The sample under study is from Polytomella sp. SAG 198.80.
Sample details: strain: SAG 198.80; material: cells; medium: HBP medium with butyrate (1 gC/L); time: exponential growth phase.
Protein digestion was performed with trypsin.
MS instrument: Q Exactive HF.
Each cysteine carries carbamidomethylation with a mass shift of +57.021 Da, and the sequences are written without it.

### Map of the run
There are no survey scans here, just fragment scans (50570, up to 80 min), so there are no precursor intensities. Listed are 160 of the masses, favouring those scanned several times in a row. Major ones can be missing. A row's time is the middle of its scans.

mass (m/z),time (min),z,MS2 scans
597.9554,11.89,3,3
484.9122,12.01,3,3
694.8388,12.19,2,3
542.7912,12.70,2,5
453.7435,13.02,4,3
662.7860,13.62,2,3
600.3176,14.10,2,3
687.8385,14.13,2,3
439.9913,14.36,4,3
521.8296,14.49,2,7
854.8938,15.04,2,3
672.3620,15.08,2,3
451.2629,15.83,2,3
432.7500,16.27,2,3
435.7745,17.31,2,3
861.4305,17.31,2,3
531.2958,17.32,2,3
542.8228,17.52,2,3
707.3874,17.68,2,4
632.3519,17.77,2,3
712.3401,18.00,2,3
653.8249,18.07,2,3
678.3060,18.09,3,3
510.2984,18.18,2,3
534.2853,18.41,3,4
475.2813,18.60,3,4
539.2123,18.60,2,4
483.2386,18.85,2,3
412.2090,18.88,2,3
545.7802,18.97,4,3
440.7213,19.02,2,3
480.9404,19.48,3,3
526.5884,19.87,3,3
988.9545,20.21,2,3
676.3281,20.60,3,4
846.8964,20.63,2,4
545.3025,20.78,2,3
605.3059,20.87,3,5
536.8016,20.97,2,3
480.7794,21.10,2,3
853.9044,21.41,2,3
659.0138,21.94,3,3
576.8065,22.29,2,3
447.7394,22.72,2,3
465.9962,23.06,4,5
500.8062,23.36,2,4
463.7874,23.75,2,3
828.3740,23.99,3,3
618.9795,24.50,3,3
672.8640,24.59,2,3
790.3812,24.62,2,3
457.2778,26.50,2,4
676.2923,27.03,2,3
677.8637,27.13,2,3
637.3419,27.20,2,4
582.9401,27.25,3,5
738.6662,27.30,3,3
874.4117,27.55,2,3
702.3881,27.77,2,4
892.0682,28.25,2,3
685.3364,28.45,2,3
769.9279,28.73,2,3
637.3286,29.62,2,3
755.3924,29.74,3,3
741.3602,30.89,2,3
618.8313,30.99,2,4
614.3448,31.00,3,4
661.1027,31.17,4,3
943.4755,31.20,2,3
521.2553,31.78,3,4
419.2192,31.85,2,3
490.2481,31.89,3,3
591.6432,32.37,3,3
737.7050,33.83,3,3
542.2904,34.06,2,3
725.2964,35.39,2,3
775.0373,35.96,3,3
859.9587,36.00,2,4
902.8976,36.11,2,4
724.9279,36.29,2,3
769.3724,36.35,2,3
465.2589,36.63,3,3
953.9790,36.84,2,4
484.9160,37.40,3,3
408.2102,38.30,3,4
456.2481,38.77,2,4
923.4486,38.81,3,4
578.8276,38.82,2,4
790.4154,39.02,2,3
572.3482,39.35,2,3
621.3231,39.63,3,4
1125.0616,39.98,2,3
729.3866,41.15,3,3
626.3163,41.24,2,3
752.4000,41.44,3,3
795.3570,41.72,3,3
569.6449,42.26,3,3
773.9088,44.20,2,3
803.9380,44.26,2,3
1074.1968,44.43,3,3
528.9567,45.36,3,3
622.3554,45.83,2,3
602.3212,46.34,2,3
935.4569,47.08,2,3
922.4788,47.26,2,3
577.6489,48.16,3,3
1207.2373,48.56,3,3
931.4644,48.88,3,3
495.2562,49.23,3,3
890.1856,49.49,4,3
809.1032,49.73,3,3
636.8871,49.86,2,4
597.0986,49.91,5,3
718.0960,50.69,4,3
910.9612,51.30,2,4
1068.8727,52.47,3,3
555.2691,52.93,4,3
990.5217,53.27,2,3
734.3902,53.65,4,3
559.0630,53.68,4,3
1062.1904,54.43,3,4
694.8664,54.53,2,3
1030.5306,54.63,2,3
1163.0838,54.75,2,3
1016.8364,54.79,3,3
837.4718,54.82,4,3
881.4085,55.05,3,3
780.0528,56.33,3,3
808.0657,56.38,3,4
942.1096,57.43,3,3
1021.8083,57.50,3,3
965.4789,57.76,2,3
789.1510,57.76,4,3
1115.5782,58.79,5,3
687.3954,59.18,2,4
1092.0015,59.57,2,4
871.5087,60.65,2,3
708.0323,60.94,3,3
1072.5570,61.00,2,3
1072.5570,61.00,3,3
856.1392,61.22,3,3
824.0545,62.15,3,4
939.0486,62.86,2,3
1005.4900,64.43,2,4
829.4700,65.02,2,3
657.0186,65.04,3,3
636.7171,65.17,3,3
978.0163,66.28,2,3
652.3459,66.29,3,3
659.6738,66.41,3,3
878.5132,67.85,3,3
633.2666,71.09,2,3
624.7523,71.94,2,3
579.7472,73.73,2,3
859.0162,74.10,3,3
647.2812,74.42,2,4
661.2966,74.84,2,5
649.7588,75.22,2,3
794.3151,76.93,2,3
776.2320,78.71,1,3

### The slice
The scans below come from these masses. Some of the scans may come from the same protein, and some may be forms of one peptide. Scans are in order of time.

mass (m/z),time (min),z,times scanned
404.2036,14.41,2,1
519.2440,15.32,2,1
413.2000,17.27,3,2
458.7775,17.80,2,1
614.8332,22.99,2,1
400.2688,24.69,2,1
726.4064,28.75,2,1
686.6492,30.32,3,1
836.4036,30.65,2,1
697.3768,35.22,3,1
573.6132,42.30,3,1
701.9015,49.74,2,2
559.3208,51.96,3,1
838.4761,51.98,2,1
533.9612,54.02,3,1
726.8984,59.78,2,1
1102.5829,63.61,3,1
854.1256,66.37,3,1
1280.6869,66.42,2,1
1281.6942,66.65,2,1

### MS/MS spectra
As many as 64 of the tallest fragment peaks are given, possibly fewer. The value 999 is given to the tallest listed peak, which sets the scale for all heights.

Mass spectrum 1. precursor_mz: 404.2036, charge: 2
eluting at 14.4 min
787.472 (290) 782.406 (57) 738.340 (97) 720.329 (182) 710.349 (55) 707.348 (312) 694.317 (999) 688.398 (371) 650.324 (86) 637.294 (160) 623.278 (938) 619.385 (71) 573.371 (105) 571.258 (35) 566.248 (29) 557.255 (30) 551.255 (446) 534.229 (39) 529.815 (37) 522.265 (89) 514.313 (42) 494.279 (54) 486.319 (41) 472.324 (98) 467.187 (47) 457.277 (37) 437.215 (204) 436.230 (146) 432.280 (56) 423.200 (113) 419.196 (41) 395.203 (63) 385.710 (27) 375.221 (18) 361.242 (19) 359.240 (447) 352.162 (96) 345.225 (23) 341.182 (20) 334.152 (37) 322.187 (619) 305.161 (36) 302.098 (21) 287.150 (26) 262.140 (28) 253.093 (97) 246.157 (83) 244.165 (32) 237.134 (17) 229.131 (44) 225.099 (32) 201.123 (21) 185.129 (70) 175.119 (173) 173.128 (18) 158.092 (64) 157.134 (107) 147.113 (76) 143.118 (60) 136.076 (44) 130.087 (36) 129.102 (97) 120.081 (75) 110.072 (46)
First choice: LAADDFR
Certainty: leaning
What each peak is:
175.119 → y(1)+
322.187 → y(2)+
437.215 → y(3)+
623.278 → y(5)+
694.317 → y(6)+
185.129 → b(2)+
158.092 → y(1)-NH3+
305.161 → y(2)-NH3+
534.229 → y(4)-H2O+
157.134 → a(2)+
395.203 → prec-H2O++
302.098 → internal ADD
120.081 → imm(F)

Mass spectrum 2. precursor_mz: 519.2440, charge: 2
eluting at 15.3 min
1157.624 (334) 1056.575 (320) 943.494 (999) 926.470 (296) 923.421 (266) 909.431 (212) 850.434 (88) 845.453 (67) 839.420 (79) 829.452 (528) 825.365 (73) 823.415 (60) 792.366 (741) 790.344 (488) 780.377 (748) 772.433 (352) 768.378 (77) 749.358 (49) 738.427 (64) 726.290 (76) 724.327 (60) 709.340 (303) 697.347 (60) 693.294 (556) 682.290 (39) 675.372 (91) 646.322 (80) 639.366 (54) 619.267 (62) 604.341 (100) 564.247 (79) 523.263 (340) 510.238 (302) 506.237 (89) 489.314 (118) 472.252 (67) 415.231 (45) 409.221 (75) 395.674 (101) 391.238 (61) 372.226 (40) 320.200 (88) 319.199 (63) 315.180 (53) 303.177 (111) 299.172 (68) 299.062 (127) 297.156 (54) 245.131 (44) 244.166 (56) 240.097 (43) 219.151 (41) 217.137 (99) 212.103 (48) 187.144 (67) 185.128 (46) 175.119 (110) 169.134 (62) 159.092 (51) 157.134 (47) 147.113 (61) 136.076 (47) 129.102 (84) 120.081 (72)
First choice: QEAWNAYR
Certainty: confident
What each peak is:
175.119 → y(1)+
409.221 → y(3)+
523.263 → y(4)+
709.340 → y(5)+
780.377 → y(6)+
909.431 → y(7)+
506.237 → y(4)-NH3+
240.097 → b(2)-H2O+
682.290 → b(6)-H2O+
510.238 → prec-H2O++
136.076 → imm(Y)
159.092 → imm(W)

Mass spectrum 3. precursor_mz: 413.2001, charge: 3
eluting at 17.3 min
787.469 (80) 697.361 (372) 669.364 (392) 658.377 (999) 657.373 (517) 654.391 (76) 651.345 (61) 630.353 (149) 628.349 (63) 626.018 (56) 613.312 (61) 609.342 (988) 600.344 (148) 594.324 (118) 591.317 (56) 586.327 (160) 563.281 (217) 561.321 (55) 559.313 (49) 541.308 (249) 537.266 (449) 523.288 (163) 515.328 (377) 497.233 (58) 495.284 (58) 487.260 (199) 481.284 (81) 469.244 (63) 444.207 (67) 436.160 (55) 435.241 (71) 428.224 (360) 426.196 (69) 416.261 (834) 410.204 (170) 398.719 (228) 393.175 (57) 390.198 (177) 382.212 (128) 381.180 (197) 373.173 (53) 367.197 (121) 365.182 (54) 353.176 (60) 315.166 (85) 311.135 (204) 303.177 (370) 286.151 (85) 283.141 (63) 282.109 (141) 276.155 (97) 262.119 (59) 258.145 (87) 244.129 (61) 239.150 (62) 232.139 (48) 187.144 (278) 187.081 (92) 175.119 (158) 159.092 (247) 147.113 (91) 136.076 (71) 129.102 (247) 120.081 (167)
First choice: KDAEAWFNEK
Certainty: fairly confident
What each peak is:
147.113 → y(1)+
276.155 → y(2)+
390.198 → y(3)+
537.266 → y(4)+
244.129 → b(2)+
315.166 → b(3)+
444.207 → b(4)+
129.102 → y(1)-H2O+
258.145 → y(2)-H2O+
373.173 → y(3)-NH3+
426.196 → b(4)-H2O+
497.233 → b(5)-H2O+
120.081 → imm(F)
159.092 → imm(W)

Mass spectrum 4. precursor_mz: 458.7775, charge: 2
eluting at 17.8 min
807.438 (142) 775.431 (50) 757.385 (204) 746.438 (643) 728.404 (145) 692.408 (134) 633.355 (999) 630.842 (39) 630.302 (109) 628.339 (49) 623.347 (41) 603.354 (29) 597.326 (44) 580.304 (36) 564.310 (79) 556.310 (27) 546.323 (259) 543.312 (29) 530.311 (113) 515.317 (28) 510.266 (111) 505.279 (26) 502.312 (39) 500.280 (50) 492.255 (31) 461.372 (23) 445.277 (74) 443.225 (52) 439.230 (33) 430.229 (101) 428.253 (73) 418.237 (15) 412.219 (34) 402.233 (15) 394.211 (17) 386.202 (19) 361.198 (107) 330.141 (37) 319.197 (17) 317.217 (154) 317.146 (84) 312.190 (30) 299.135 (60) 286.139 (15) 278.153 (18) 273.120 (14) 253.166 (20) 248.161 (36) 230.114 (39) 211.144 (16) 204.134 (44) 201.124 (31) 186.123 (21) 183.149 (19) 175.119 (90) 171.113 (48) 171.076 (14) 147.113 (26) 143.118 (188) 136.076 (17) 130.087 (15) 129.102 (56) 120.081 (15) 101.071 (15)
First choice: GIISTQLGK
Certainty: confident
What each peak is:
147.113 → y(1)+
204.134 → y(2)+
317.217 → y(3)+
445.277 → y(4)+
546.323 → y(5)+
633.355 → y(6)+
746.438 → y(7)+
171.113 → b(2)+
129.102 → y(1)-H2O+
130.087 → y(1)-NH3+
186.123 → y(2)-H2O+
428.253 → y(4)-NH3+
143.118 → a(2)+
201.124 → internal IS
230.114 → internal TQ
299.135 → internal STQ-H2O
317.146 → internal STQ
430.229 → internal ISTQ
101.071 → imm(Q)

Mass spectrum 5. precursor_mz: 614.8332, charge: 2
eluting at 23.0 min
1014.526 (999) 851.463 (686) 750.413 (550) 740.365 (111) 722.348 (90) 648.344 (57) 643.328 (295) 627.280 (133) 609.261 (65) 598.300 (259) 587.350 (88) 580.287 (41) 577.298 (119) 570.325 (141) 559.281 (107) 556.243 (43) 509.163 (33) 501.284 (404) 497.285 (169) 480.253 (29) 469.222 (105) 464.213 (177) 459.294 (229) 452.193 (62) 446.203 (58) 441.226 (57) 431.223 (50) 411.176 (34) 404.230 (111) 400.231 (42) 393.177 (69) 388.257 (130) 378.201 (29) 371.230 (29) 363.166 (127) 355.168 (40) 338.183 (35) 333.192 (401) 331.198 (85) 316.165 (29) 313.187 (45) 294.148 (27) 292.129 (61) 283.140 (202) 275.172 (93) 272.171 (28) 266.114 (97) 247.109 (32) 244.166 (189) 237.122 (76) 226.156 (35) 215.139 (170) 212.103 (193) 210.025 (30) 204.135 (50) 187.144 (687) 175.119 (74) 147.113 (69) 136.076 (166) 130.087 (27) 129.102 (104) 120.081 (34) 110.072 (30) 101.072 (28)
First choice: TIYTYQALAGK
Certainty: confident
What each peak is:
147.113 → y(1)+
204.135 → y(2)+
275.172 → y(3)+
388.257 → y(4)+
459.294 → y(5)+
587.350 → y(6)+
750.413 → y(7)+
851.463 → y(8)+
1014.526 → y(9)+
215.139 → b(2)+
378.201 → b(3)+
129.102 → y(1)-H2O+
130.087 → y(1)-NH3+
371.230 → y(4)-NH3+
570.325 → y(6)-NH3+
187.144 → a(2)+
292.129 → internal YQ
313.187 → internal QAL
363.166 → internal YQA
393.177 → internal TYQ
464.213 → internal TYQA
556.243 → internal YTYQ
101.072 → imm(Q)
136.076 → imm(Y)

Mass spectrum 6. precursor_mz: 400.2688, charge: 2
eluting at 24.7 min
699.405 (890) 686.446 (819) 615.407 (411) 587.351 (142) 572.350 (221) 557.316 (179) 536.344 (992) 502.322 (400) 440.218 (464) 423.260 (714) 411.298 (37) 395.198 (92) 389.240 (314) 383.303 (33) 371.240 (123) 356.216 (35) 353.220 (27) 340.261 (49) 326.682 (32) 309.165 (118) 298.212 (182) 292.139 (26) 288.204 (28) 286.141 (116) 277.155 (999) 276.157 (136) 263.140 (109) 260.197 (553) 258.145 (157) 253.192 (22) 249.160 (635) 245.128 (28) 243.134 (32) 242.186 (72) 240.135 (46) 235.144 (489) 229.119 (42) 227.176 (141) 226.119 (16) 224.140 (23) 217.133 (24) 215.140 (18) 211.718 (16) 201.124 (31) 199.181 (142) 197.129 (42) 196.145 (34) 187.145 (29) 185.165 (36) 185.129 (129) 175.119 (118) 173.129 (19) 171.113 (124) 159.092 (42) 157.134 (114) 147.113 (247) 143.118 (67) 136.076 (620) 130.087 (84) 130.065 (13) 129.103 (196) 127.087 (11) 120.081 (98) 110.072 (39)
First choice: IALLELK
Certainty: confident
What each peak is:
147.113 → y(1)+
260.197 → y(2)+
389.240 → y(3)+
502.322 → y(4)+
615.407 → y(5)+
686.446 → y(6)+
185.129 → b(2)+
298.212 → b(3)+
411.298 → b(4)+
129.103 → y(1)-H2O+
130.087 → y(1)-NH3+
242.186 → y(2)-H2O+
157.134 → a(2)+
383.303 → a(4)+
356.216 → internal LLE

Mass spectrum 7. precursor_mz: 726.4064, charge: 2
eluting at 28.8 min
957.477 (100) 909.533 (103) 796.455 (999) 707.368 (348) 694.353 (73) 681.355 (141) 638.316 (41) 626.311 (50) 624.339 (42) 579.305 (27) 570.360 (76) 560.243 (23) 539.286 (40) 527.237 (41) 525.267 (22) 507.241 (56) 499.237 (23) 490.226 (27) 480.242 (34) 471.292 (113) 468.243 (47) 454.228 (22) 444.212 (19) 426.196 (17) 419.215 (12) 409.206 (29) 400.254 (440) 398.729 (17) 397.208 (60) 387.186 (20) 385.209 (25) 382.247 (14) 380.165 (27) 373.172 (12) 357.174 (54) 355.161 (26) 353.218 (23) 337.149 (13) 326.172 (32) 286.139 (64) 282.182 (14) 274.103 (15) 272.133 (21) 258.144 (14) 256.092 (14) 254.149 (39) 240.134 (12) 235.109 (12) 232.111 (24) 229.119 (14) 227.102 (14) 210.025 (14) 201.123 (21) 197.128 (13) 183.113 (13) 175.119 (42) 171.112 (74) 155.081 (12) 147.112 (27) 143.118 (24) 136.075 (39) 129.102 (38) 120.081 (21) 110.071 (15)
First choice: unknown

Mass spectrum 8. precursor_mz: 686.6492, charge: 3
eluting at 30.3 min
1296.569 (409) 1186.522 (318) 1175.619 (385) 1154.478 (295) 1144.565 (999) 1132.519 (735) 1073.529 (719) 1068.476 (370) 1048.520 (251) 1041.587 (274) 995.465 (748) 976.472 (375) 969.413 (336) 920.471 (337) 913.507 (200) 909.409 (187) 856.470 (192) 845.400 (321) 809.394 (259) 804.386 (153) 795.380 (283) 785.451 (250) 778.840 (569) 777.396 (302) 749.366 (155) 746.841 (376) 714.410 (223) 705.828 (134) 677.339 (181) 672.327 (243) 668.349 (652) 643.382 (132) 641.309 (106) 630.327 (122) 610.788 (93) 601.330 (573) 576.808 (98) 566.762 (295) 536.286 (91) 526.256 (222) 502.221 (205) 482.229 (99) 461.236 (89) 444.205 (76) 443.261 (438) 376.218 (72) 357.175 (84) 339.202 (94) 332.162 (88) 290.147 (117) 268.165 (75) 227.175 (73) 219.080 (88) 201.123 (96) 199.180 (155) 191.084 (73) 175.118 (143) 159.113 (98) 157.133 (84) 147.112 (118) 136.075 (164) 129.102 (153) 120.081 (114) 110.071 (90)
First choice: SVCTSINEVVCHGIPDDR
Certainty: fairly confident
What each peak is:
175.118 → y(1)+
290.147 → y(2)+
502.221 → y(4)+
672.327 → y(6)+
809.394 → y(7)+
969.413 → y(8)+
1068.476 → y(9)+
705.828 → y(12)++
159.113 → a(2)+
110.071 → imm(H)

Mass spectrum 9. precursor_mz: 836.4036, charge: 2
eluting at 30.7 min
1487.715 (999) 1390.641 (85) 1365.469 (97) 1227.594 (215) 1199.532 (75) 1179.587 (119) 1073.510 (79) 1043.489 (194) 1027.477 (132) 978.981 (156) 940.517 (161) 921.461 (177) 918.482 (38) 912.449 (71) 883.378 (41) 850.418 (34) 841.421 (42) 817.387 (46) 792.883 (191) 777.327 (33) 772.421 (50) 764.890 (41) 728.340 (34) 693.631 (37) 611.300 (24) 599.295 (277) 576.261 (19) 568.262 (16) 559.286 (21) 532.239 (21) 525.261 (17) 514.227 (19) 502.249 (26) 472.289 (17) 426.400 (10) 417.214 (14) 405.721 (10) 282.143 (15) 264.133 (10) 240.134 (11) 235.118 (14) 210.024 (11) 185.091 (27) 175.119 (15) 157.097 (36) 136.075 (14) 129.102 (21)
First choice: SPPYSLDALEPHMSK
Certainty: confident
What each peak is:
502.249 → y(4)+
599.295 → y(5)+
728.340 → y(6)+
841.421 → y(7)+
912.449 → y(8)+
1027.477 → y(9)+
1227.594 → y(11)+
1390.641 → y(12)+
1487.715 → y(13)+
792.883 → y(14)++
185.091 → b(2)+
282.143 → b(3)+
532.239 → b(5)+
1073.510 → b(10)+
129.102 → y(1)-H2O+
264.133 → b(3)-H2O+
514.227 → b(5)-H2O+
157.097 → a(2)+
235.118 → internal PH
576.261 → internal PYSLD
136.075 → imm(Y)

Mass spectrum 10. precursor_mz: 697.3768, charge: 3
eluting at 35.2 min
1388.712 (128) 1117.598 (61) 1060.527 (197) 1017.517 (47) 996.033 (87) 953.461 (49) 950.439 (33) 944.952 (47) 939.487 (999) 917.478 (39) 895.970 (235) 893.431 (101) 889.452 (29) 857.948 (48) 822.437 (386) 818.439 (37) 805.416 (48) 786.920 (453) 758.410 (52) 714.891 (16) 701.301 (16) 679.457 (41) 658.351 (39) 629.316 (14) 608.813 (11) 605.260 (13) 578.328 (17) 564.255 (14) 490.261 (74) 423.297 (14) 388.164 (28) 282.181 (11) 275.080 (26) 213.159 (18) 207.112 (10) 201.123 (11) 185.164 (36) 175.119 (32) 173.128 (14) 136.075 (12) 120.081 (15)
First choice: VLSFAGSLVRPGVTTDSIDR
Certainty: confident
What each peak is:
175.119 → y(1)+
490.261 → y(4)+
1060.527 → y(10)+
608.813 → y(11)++
658.351 → y(12)++
714.891 → y(13)++
758.410 → y(14)++
786.920 → y(15)++
822.437 → y(16)++
895.970 → y(17)++
939.487 → y(18)++
996.033 → y(19)++
213.159 → b(2)+
282.181 → b(3)-H2O+
185.164 → a(2)+
173.128 → internal LS-CO
201.123 → internal LS
120.081 → imm(F)

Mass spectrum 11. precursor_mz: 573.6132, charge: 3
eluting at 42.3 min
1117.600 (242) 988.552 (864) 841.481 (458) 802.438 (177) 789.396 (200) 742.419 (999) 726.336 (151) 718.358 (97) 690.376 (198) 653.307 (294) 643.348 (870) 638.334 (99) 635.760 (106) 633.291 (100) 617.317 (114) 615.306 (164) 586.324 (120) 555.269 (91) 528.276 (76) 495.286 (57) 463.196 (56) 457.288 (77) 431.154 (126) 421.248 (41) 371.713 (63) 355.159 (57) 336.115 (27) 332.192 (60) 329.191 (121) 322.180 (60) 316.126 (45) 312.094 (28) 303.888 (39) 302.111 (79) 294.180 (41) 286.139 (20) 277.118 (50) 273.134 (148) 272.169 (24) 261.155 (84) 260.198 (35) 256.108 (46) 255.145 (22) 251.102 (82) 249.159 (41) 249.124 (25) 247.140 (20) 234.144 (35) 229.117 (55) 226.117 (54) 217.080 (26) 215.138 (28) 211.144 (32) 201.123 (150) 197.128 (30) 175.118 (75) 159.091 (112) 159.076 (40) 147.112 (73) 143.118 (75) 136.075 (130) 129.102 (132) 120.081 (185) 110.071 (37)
First choice: NWDWEFVVGEKPGR
Certainty: confident
What each peak is:
175.118 → y(1)+
329.191 → y(3)+
457.288 → y(4)+
586.324 → y(5)+
643.348 → y(6)+
322.180 → y(6)++
742.419 → y(7)+
371.713 → y(7)++
841.481 → y(8)+
421.248 → y(8)++
988.552 → y(9)+
1117.600 → y(10)+
273.134 → a(2)+
249.124 → internal EF-CO
277.118 → internal EF
286.139 → internal VGE
302.111 → internal WD
316.126 → internal WE
431.154 → internal DWE
463.196 → internal WEF
120.081 → imm(F)
159.091 → imm(W)

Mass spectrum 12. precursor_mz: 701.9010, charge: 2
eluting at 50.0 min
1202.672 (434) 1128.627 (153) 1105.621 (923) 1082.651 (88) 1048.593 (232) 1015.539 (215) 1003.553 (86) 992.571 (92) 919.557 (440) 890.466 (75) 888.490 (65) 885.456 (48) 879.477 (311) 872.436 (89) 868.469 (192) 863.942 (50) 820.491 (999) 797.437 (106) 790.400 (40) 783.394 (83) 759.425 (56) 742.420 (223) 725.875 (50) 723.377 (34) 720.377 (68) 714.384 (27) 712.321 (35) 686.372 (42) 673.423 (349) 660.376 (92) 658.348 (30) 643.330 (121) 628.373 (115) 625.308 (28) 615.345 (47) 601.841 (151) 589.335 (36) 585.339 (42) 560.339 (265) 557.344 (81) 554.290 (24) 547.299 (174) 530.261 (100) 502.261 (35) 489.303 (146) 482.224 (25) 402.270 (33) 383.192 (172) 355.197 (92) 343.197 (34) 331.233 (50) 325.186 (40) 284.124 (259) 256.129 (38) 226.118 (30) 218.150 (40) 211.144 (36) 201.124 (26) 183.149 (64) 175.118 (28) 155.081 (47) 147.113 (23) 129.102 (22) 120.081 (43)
First choice: LSPGEVFLASALAK
Certainty: confident
What each peak is:
147.113 → y(1)+
218.150 → y(2)+
331.233 → y(3)+
402.270 → y(4)+
489.303 → y(5)+
560.339 → y(6)+
673.423 → y(7)+
820.491 → y(8)+
919.557 → y(9)+
1048.593 → y(10)+
1105.621 → y(11)+
1202.672 → y(12)+
601.841 → y(12)++
201.124 → b(2)+
355.197 → b(4)+
129.102 → y(1)-H2O+
155.081 → internal PG
284.124 → internal PGE
343.197 → internal LASA
383.192 → internal PGEV
530.261 → internal PGEVF
120.081 → imm(F)

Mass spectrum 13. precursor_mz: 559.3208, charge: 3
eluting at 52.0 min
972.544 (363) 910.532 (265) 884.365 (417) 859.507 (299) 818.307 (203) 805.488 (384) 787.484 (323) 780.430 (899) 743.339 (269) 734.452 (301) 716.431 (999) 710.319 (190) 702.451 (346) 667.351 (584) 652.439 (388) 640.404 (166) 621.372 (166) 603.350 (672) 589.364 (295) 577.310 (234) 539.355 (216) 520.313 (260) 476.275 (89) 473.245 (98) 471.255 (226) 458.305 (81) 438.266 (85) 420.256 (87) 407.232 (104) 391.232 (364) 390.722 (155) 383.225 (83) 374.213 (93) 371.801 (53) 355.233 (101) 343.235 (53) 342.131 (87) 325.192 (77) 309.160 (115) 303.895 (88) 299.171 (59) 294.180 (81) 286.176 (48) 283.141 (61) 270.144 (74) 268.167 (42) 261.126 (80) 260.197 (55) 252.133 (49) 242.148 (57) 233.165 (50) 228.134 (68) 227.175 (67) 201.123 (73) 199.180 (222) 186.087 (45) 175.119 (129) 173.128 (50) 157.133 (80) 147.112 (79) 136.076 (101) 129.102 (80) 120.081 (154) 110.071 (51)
First choice: LLQTALNAALM[Oxidation]LM[Oxidation]LK
Certainty: confident
What each peak is:
147.112 → y(1)+
260.197 → y(2)+
407.232 → y(3)+
520.313 → y(4)+
667.351 → y(5)+
780.430 → y(6)+
390.722 → y(6)++
227.175 → b(2)+
355.233 → b(3)+
640.404 → b(6)+
129.102 → y(1)-H2O+
343.235 → y(3)-CH4SO+
603.350 → y(5)-CH4SO+
438.266 → b(4)-H2O+
199.180 → a(2)+
268.167 → internal TAL-H2O
286.176 → internal TAL
299.171 → internal ALN
374.213 → internal LM[Oxidation]L

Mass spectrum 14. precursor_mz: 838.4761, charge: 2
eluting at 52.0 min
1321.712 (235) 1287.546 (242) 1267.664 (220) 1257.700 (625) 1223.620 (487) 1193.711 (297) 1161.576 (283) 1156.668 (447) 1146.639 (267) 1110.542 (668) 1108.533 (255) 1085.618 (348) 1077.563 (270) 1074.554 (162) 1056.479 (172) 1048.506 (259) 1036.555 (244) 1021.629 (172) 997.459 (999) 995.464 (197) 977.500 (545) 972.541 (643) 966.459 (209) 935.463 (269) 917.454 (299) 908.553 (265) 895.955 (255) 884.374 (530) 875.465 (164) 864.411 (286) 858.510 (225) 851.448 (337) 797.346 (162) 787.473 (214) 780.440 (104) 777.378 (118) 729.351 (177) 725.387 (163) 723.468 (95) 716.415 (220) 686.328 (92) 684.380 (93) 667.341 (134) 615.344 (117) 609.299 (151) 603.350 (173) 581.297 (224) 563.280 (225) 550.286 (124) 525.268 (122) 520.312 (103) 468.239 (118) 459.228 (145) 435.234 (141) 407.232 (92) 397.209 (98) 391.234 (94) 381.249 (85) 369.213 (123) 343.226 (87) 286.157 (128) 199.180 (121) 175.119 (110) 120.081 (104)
The same neutral mass as scan 13, at another charge and at about the same time. Shared peaks include scan 13's y(3)+, y(4)+, y(5)+ and y(6)+.
First choice: LLQTALNAALM[Oxidation]LM[Oxidation]LK
Certainty: fairly confident
What each peak is:
407.232 → y(3)+
520.312 → y(4)+
667.341 → y(5)+
780.440 → y(6)+
1036.555 → y(9)+
1321.712 → y(12)+
725.387 → y(13)++
603.350 → y(5)-CH4SO+
787.473 → y(7)-CH4SO+
858.510 → y(8)-CH4SO+
972.541 → y(9)-CH4SO+
1156.668 → y(11)-CH4SO+
199.180 → a(2)+

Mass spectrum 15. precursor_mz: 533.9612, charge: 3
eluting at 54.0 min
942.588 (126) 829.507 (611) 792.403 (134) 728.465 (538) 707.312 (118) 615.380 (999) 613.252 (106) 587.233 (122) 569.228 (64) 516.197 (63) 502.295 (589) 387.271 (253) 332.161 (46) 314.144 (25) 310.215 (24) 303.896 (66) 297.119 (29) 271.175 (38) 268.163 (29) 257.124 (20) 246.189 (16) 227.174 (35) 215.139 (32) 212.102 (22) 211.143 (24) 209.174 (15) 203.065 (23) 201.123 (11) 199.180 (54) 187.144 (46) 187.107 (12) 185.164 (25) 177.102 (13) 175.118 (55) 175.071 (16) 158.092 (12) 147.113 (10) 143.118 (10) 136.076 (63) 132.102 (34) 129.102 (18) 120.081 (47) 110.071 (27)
First choice: SDQNAAALTILDVIR
Certainty: confident
What each peak is:
175.118 → y(1)+
387.271 → y(3)+
502.295 → y(4)+
615.380 → y(5)+
728.465 → y(6)+
829.507 → y(7)+
942.588 → y(8)+
203.065 → b(2)+
516.197 → b(5)+
587.233 → b(6)+
158.092 → y(1)-NH3+
271.175 → y(2)-NH3+
569.228 → b(6)-H2O+
175.071 → a(2)+
187.144 → internal LT-CO
199.180 → internal IL-CO
215.139 → internal LT
227.174 → internal IL
257.124 → internal NAA
314.144 → internal QNA

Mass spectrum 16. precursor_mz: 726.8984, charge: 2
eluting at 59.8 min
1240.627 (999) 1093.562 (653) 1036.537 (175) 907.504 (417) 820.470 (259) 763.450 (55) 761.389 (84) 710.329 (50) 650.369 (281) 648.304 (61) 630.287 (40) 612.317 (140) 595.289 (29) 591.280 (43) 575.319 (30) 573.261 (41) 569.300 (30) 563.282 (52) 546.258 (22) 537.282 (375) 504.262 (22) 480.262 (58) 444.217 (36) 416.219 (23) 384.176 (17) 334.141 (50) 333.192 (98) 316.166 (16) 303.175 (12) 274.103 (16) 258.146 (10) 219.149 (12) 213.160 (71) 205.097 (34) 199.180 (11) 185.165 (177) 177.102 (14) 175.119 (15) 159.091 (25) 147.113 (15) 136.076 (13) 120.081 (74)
First choice: LVFGESGILGFWK
Certainty: confident
What each peak is:
147.113 → y(1)+
333.192 → y(2)+
480.262 → y(3)+
537.282 → y(4)+
650.369 → y(5)+
763.450 → y(6)+
820.470 → y(7)+
907.504 → y(8)+
1036.537 → y(9)+
1093.562 → y(10)+
1240.627 → y(11)+
213.160 → b(2)+
316.166 → y(2)-NH3+
185.165 → a(2)+
177.102 → internal FG-CO
205.097 → internal FG
258.146 → internal SGI
274.103 → internal GES
334.141 → internal FGE
504.262 → internal LGFW
120.081 → imm(F)
159.091 → imm(W)

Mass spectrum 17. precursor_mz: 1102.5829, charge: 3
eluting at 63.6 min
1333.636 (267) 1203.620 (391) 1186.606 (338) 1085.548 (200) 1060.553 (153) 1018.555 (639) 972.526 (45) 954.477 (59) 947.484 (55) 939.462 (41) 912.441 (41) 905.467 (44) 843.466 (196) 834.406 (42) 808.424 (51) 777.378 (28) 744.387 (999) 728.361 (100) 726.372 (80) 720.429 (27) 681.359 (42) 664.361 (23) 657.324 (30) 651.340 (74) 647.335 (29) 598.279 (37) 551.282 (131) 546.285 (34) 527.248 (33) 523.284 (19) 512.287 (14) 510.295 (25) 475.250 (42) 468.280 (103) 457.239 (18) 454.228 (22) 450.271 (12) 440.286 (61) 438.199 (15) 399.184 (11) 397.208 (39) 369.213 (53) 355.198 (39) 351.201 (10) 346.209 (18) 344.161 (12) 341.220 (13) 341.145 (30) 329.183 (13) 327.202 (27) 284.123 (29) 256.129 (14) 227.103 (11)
First choice: none found

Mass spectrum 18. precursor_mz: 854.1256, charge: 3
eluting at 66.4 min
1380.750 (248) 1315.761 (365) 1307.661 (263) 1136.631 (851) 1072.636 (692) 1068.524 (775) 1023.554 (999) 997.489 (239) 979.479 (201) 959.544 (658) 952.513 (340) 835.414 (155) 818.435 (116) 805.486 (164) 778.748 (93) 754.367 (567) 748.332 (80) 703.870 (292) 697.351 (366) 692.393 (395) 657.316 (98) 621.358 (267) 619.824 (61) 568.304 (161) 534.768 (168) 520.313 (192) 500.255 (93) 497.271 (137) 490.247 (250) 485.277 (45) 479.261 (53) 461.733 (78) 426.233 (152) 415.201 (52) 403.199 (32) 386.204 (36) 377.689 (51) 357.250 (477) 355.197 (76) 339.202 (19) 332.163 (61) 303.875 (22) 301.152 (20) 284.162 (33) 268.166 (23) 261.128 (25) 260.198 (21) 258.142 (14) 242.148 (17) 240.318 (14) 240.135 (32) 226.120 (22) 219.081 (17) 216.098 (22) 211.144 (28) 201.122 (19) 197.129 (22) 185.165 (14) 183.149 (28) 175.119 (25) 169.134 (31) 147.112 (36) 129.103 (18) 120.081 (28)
First choice: PVSAAAAEGVSGALGSVLAM[Oxidation]LATYPLK
Certainty: confident
What each peak is:
147.112 → y(1)+
260.198 → y(2)+
357.250 → y(3)+
520.313 → y(4)+
621.358 → y(5)+
692.393 → y(6)+
805.486 → y(7)+
952.513 → y(8)+
1023.554 → y(9)+
1136.631 → y(10)+
197.129 → b(2)+
284.162 → b(3)+
355.197 → b(4)+
426.233 → b(5)+
497.271 → b(6)+
568.304 → b(7)+
697.351 → b(8)+
754.367 → b(9)+
997.489 → b(12)+
1068.524 → b(13)+
129.103 → y(1)-H2O+
1072.636 → y(10)-CH4SO+
1315.761 → y(13)-CH4SO+
479.261 → b(6)-H2O+
835.414 → b(10)-H2O+
979.479 → b(12)-H2O+
1307.661 → b(16)-H2O+
169.134 → a(2)+
183.149 → internal PL-CO
211.144 → internal PL
216.098 → internal SGA
219.081 → internal AM[Oxidation]
240.135 → internal VSA-H2O
242.148 → internal GAL
258.142 → internal VSA
261.128 → internal M[Oxidation]L
301.152 → internal SAAA
332.163 → internal LAM[Oxidation]
403.199 → internal AM[Oxidation]LA

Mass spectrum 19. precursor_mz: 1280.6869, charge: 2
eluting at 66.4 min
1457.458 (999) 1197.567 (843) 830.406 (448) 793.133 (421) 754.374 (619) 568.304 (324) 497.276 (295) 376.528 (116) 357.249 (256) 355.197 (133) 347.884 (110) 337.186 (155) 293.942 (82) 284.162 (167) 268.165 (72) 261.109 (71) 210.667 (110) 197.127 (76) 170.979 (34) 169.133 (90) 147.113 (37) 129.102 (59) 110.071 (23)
The same neutral mass as scan 18, at another charge and at about the same time. Recurring here: scan 18's b(2)+, b(3)+, b(4)+, b(6)+, b(7)+, b(9)+, y(1)+ and y(3)+.
First choice: PVSAAAAEGVSGALGSVLAM[Oxidation]LATYPLK
Certainty: fairly confident
What each peak is:
147.113 → y(1)+
357.249 → y(3)+
197.127 → b(2)+
284.162 → b(3)+
355.197 → b(4)+
497.276 → b(6)+
568.304 → b(7)+
754.374 → b(9)+
129.102 → y(1)-H2O+
337.186 → b(4)-H2O+
169.133 → a(2)+

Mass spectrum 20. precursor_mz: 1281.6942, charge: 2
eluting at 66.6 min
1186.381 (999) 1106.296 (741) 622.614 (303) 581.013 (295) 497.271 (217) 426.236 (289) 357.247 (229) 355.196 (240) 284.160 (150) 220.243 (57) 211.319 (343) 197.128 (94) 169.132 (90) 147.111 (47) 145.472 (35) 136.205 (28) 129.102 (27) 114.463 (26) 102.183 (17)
First choice: PVSAAAAEGVSGALGSVLAM[Oxidation]LATYPLK with an M+2 precursor
Certainty: fairly confident
What each peak is:
147.111 → y(1)+
357.247 → y(3)+
197.128 → b(2)+
284.160 → b(3)+
355.196 → b(4)+
426.236 → b(5)+
497.271 → b(6)+
129.102 → y(1)-H2O+
169.132 → a(2)+

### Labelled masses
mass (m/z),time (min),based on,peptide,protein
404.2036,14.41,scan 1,LAADDFR (uncertain),"KRT10 of Homo sapiens (or a close relative), a contaminant, if the peptide is right"
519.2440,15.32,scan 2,QEAWNAYR,Uncharacterized protein (A0A7S0YA53)
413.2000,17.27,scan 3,KDAEAWFNEK,"KRT10 of Homo sapiens (or a close relative), a contaminant"
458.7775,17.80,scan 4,GIISTQLGK,Acyl carrier protein (A6XGU0)
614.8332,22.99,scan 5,TIYTYQALAGK,Uncharacterized protein (A0A7S0YCV8)
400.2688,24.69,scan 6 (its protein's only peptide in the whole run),IALLELK,Uncharacterized protein (A0A7S0YDN6) (rests on one peptide)
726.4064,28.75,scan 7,unknown,-
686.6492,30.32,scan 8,SVCTSINEVVCHGIPDDR,Methionine aminopeptidase (A0A6U0Y245)
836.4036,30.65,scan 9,SPPYSLDALEPHMSK,superoxide dismutase (A0A7S0YFL5)
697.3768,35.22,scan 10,VLSFAGSLVRPGVTTDSIDR,Methionine aminopeptidase (A0A6U0Y245)
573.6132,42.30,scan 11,NWDWEFVVGEKPGR,Uncharacterized protein (A0A7S0YA53)
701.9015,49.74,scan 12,LSPGEVFLASALAK,Uncharacterized protein (A0A7S0YCV8)
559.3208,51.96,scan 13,LLQTALNAALM[Oxidation]LM[Oxidation]LK,Uncharacterized protein (A0A7S0YCV8)
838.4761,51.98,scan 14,LLQTALNAALM[Oxidation]LM[Oxidation]LK,Uncharacterized protein (A0A7S0YCV8)
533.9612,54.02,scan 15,SDQNAAALTILDVIR,Uncharacterized protein (A0A7S0YCV8)
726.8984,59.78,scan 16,LVFGESGILGFWK,Uncharacterized protein (A0A7S0YCV8)
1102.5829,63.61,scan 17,unknown,-
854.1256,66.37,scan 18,PVSAAAAEGVSGALGSVLAM[Oxidation]LATYPLK,Uncharacterized protein (A0A7S0YCV8)
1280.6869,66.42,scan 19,PVSAAAAEGVSGALGSVLAM[Oxidation]LATYPLK,Uncharacterized protein (A0A7S0YCV8)
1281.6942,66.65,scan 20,PVSAAAAEGVSGALGSVLAM[Oxidation]LATYPLK with an M+2 precursor,Uncharacterized protein (A0A7S0YCV8)

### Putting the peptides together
- Scans 2 and 11: 2 peptides of Uncharacterized protein (PPAR00522_LOCUS1627, A0A7S0YA53, Polytomella parva). These scans cover residues 65-78 and 182-189 of its 199 residues.
- Scans 5, 12, 13, 14, 15, 16, 18, 19 and 20: 6 peptides of Uncharacterized protein (PPAR00522_LOCUS5650, A0A7S0YCV8, Polytomella parva). These scans cover residues 2-54, 169-181, 234-247 and 302-316 of its 346 residues.
- Scans 8 and 10: 2 peptides of Methionine aminopeptidase (PPAR00522_LOCUS17650, A0A6U0Y245, Polytomella parva). These scans cover residues 63-82 and 106-123 of its 293 residues.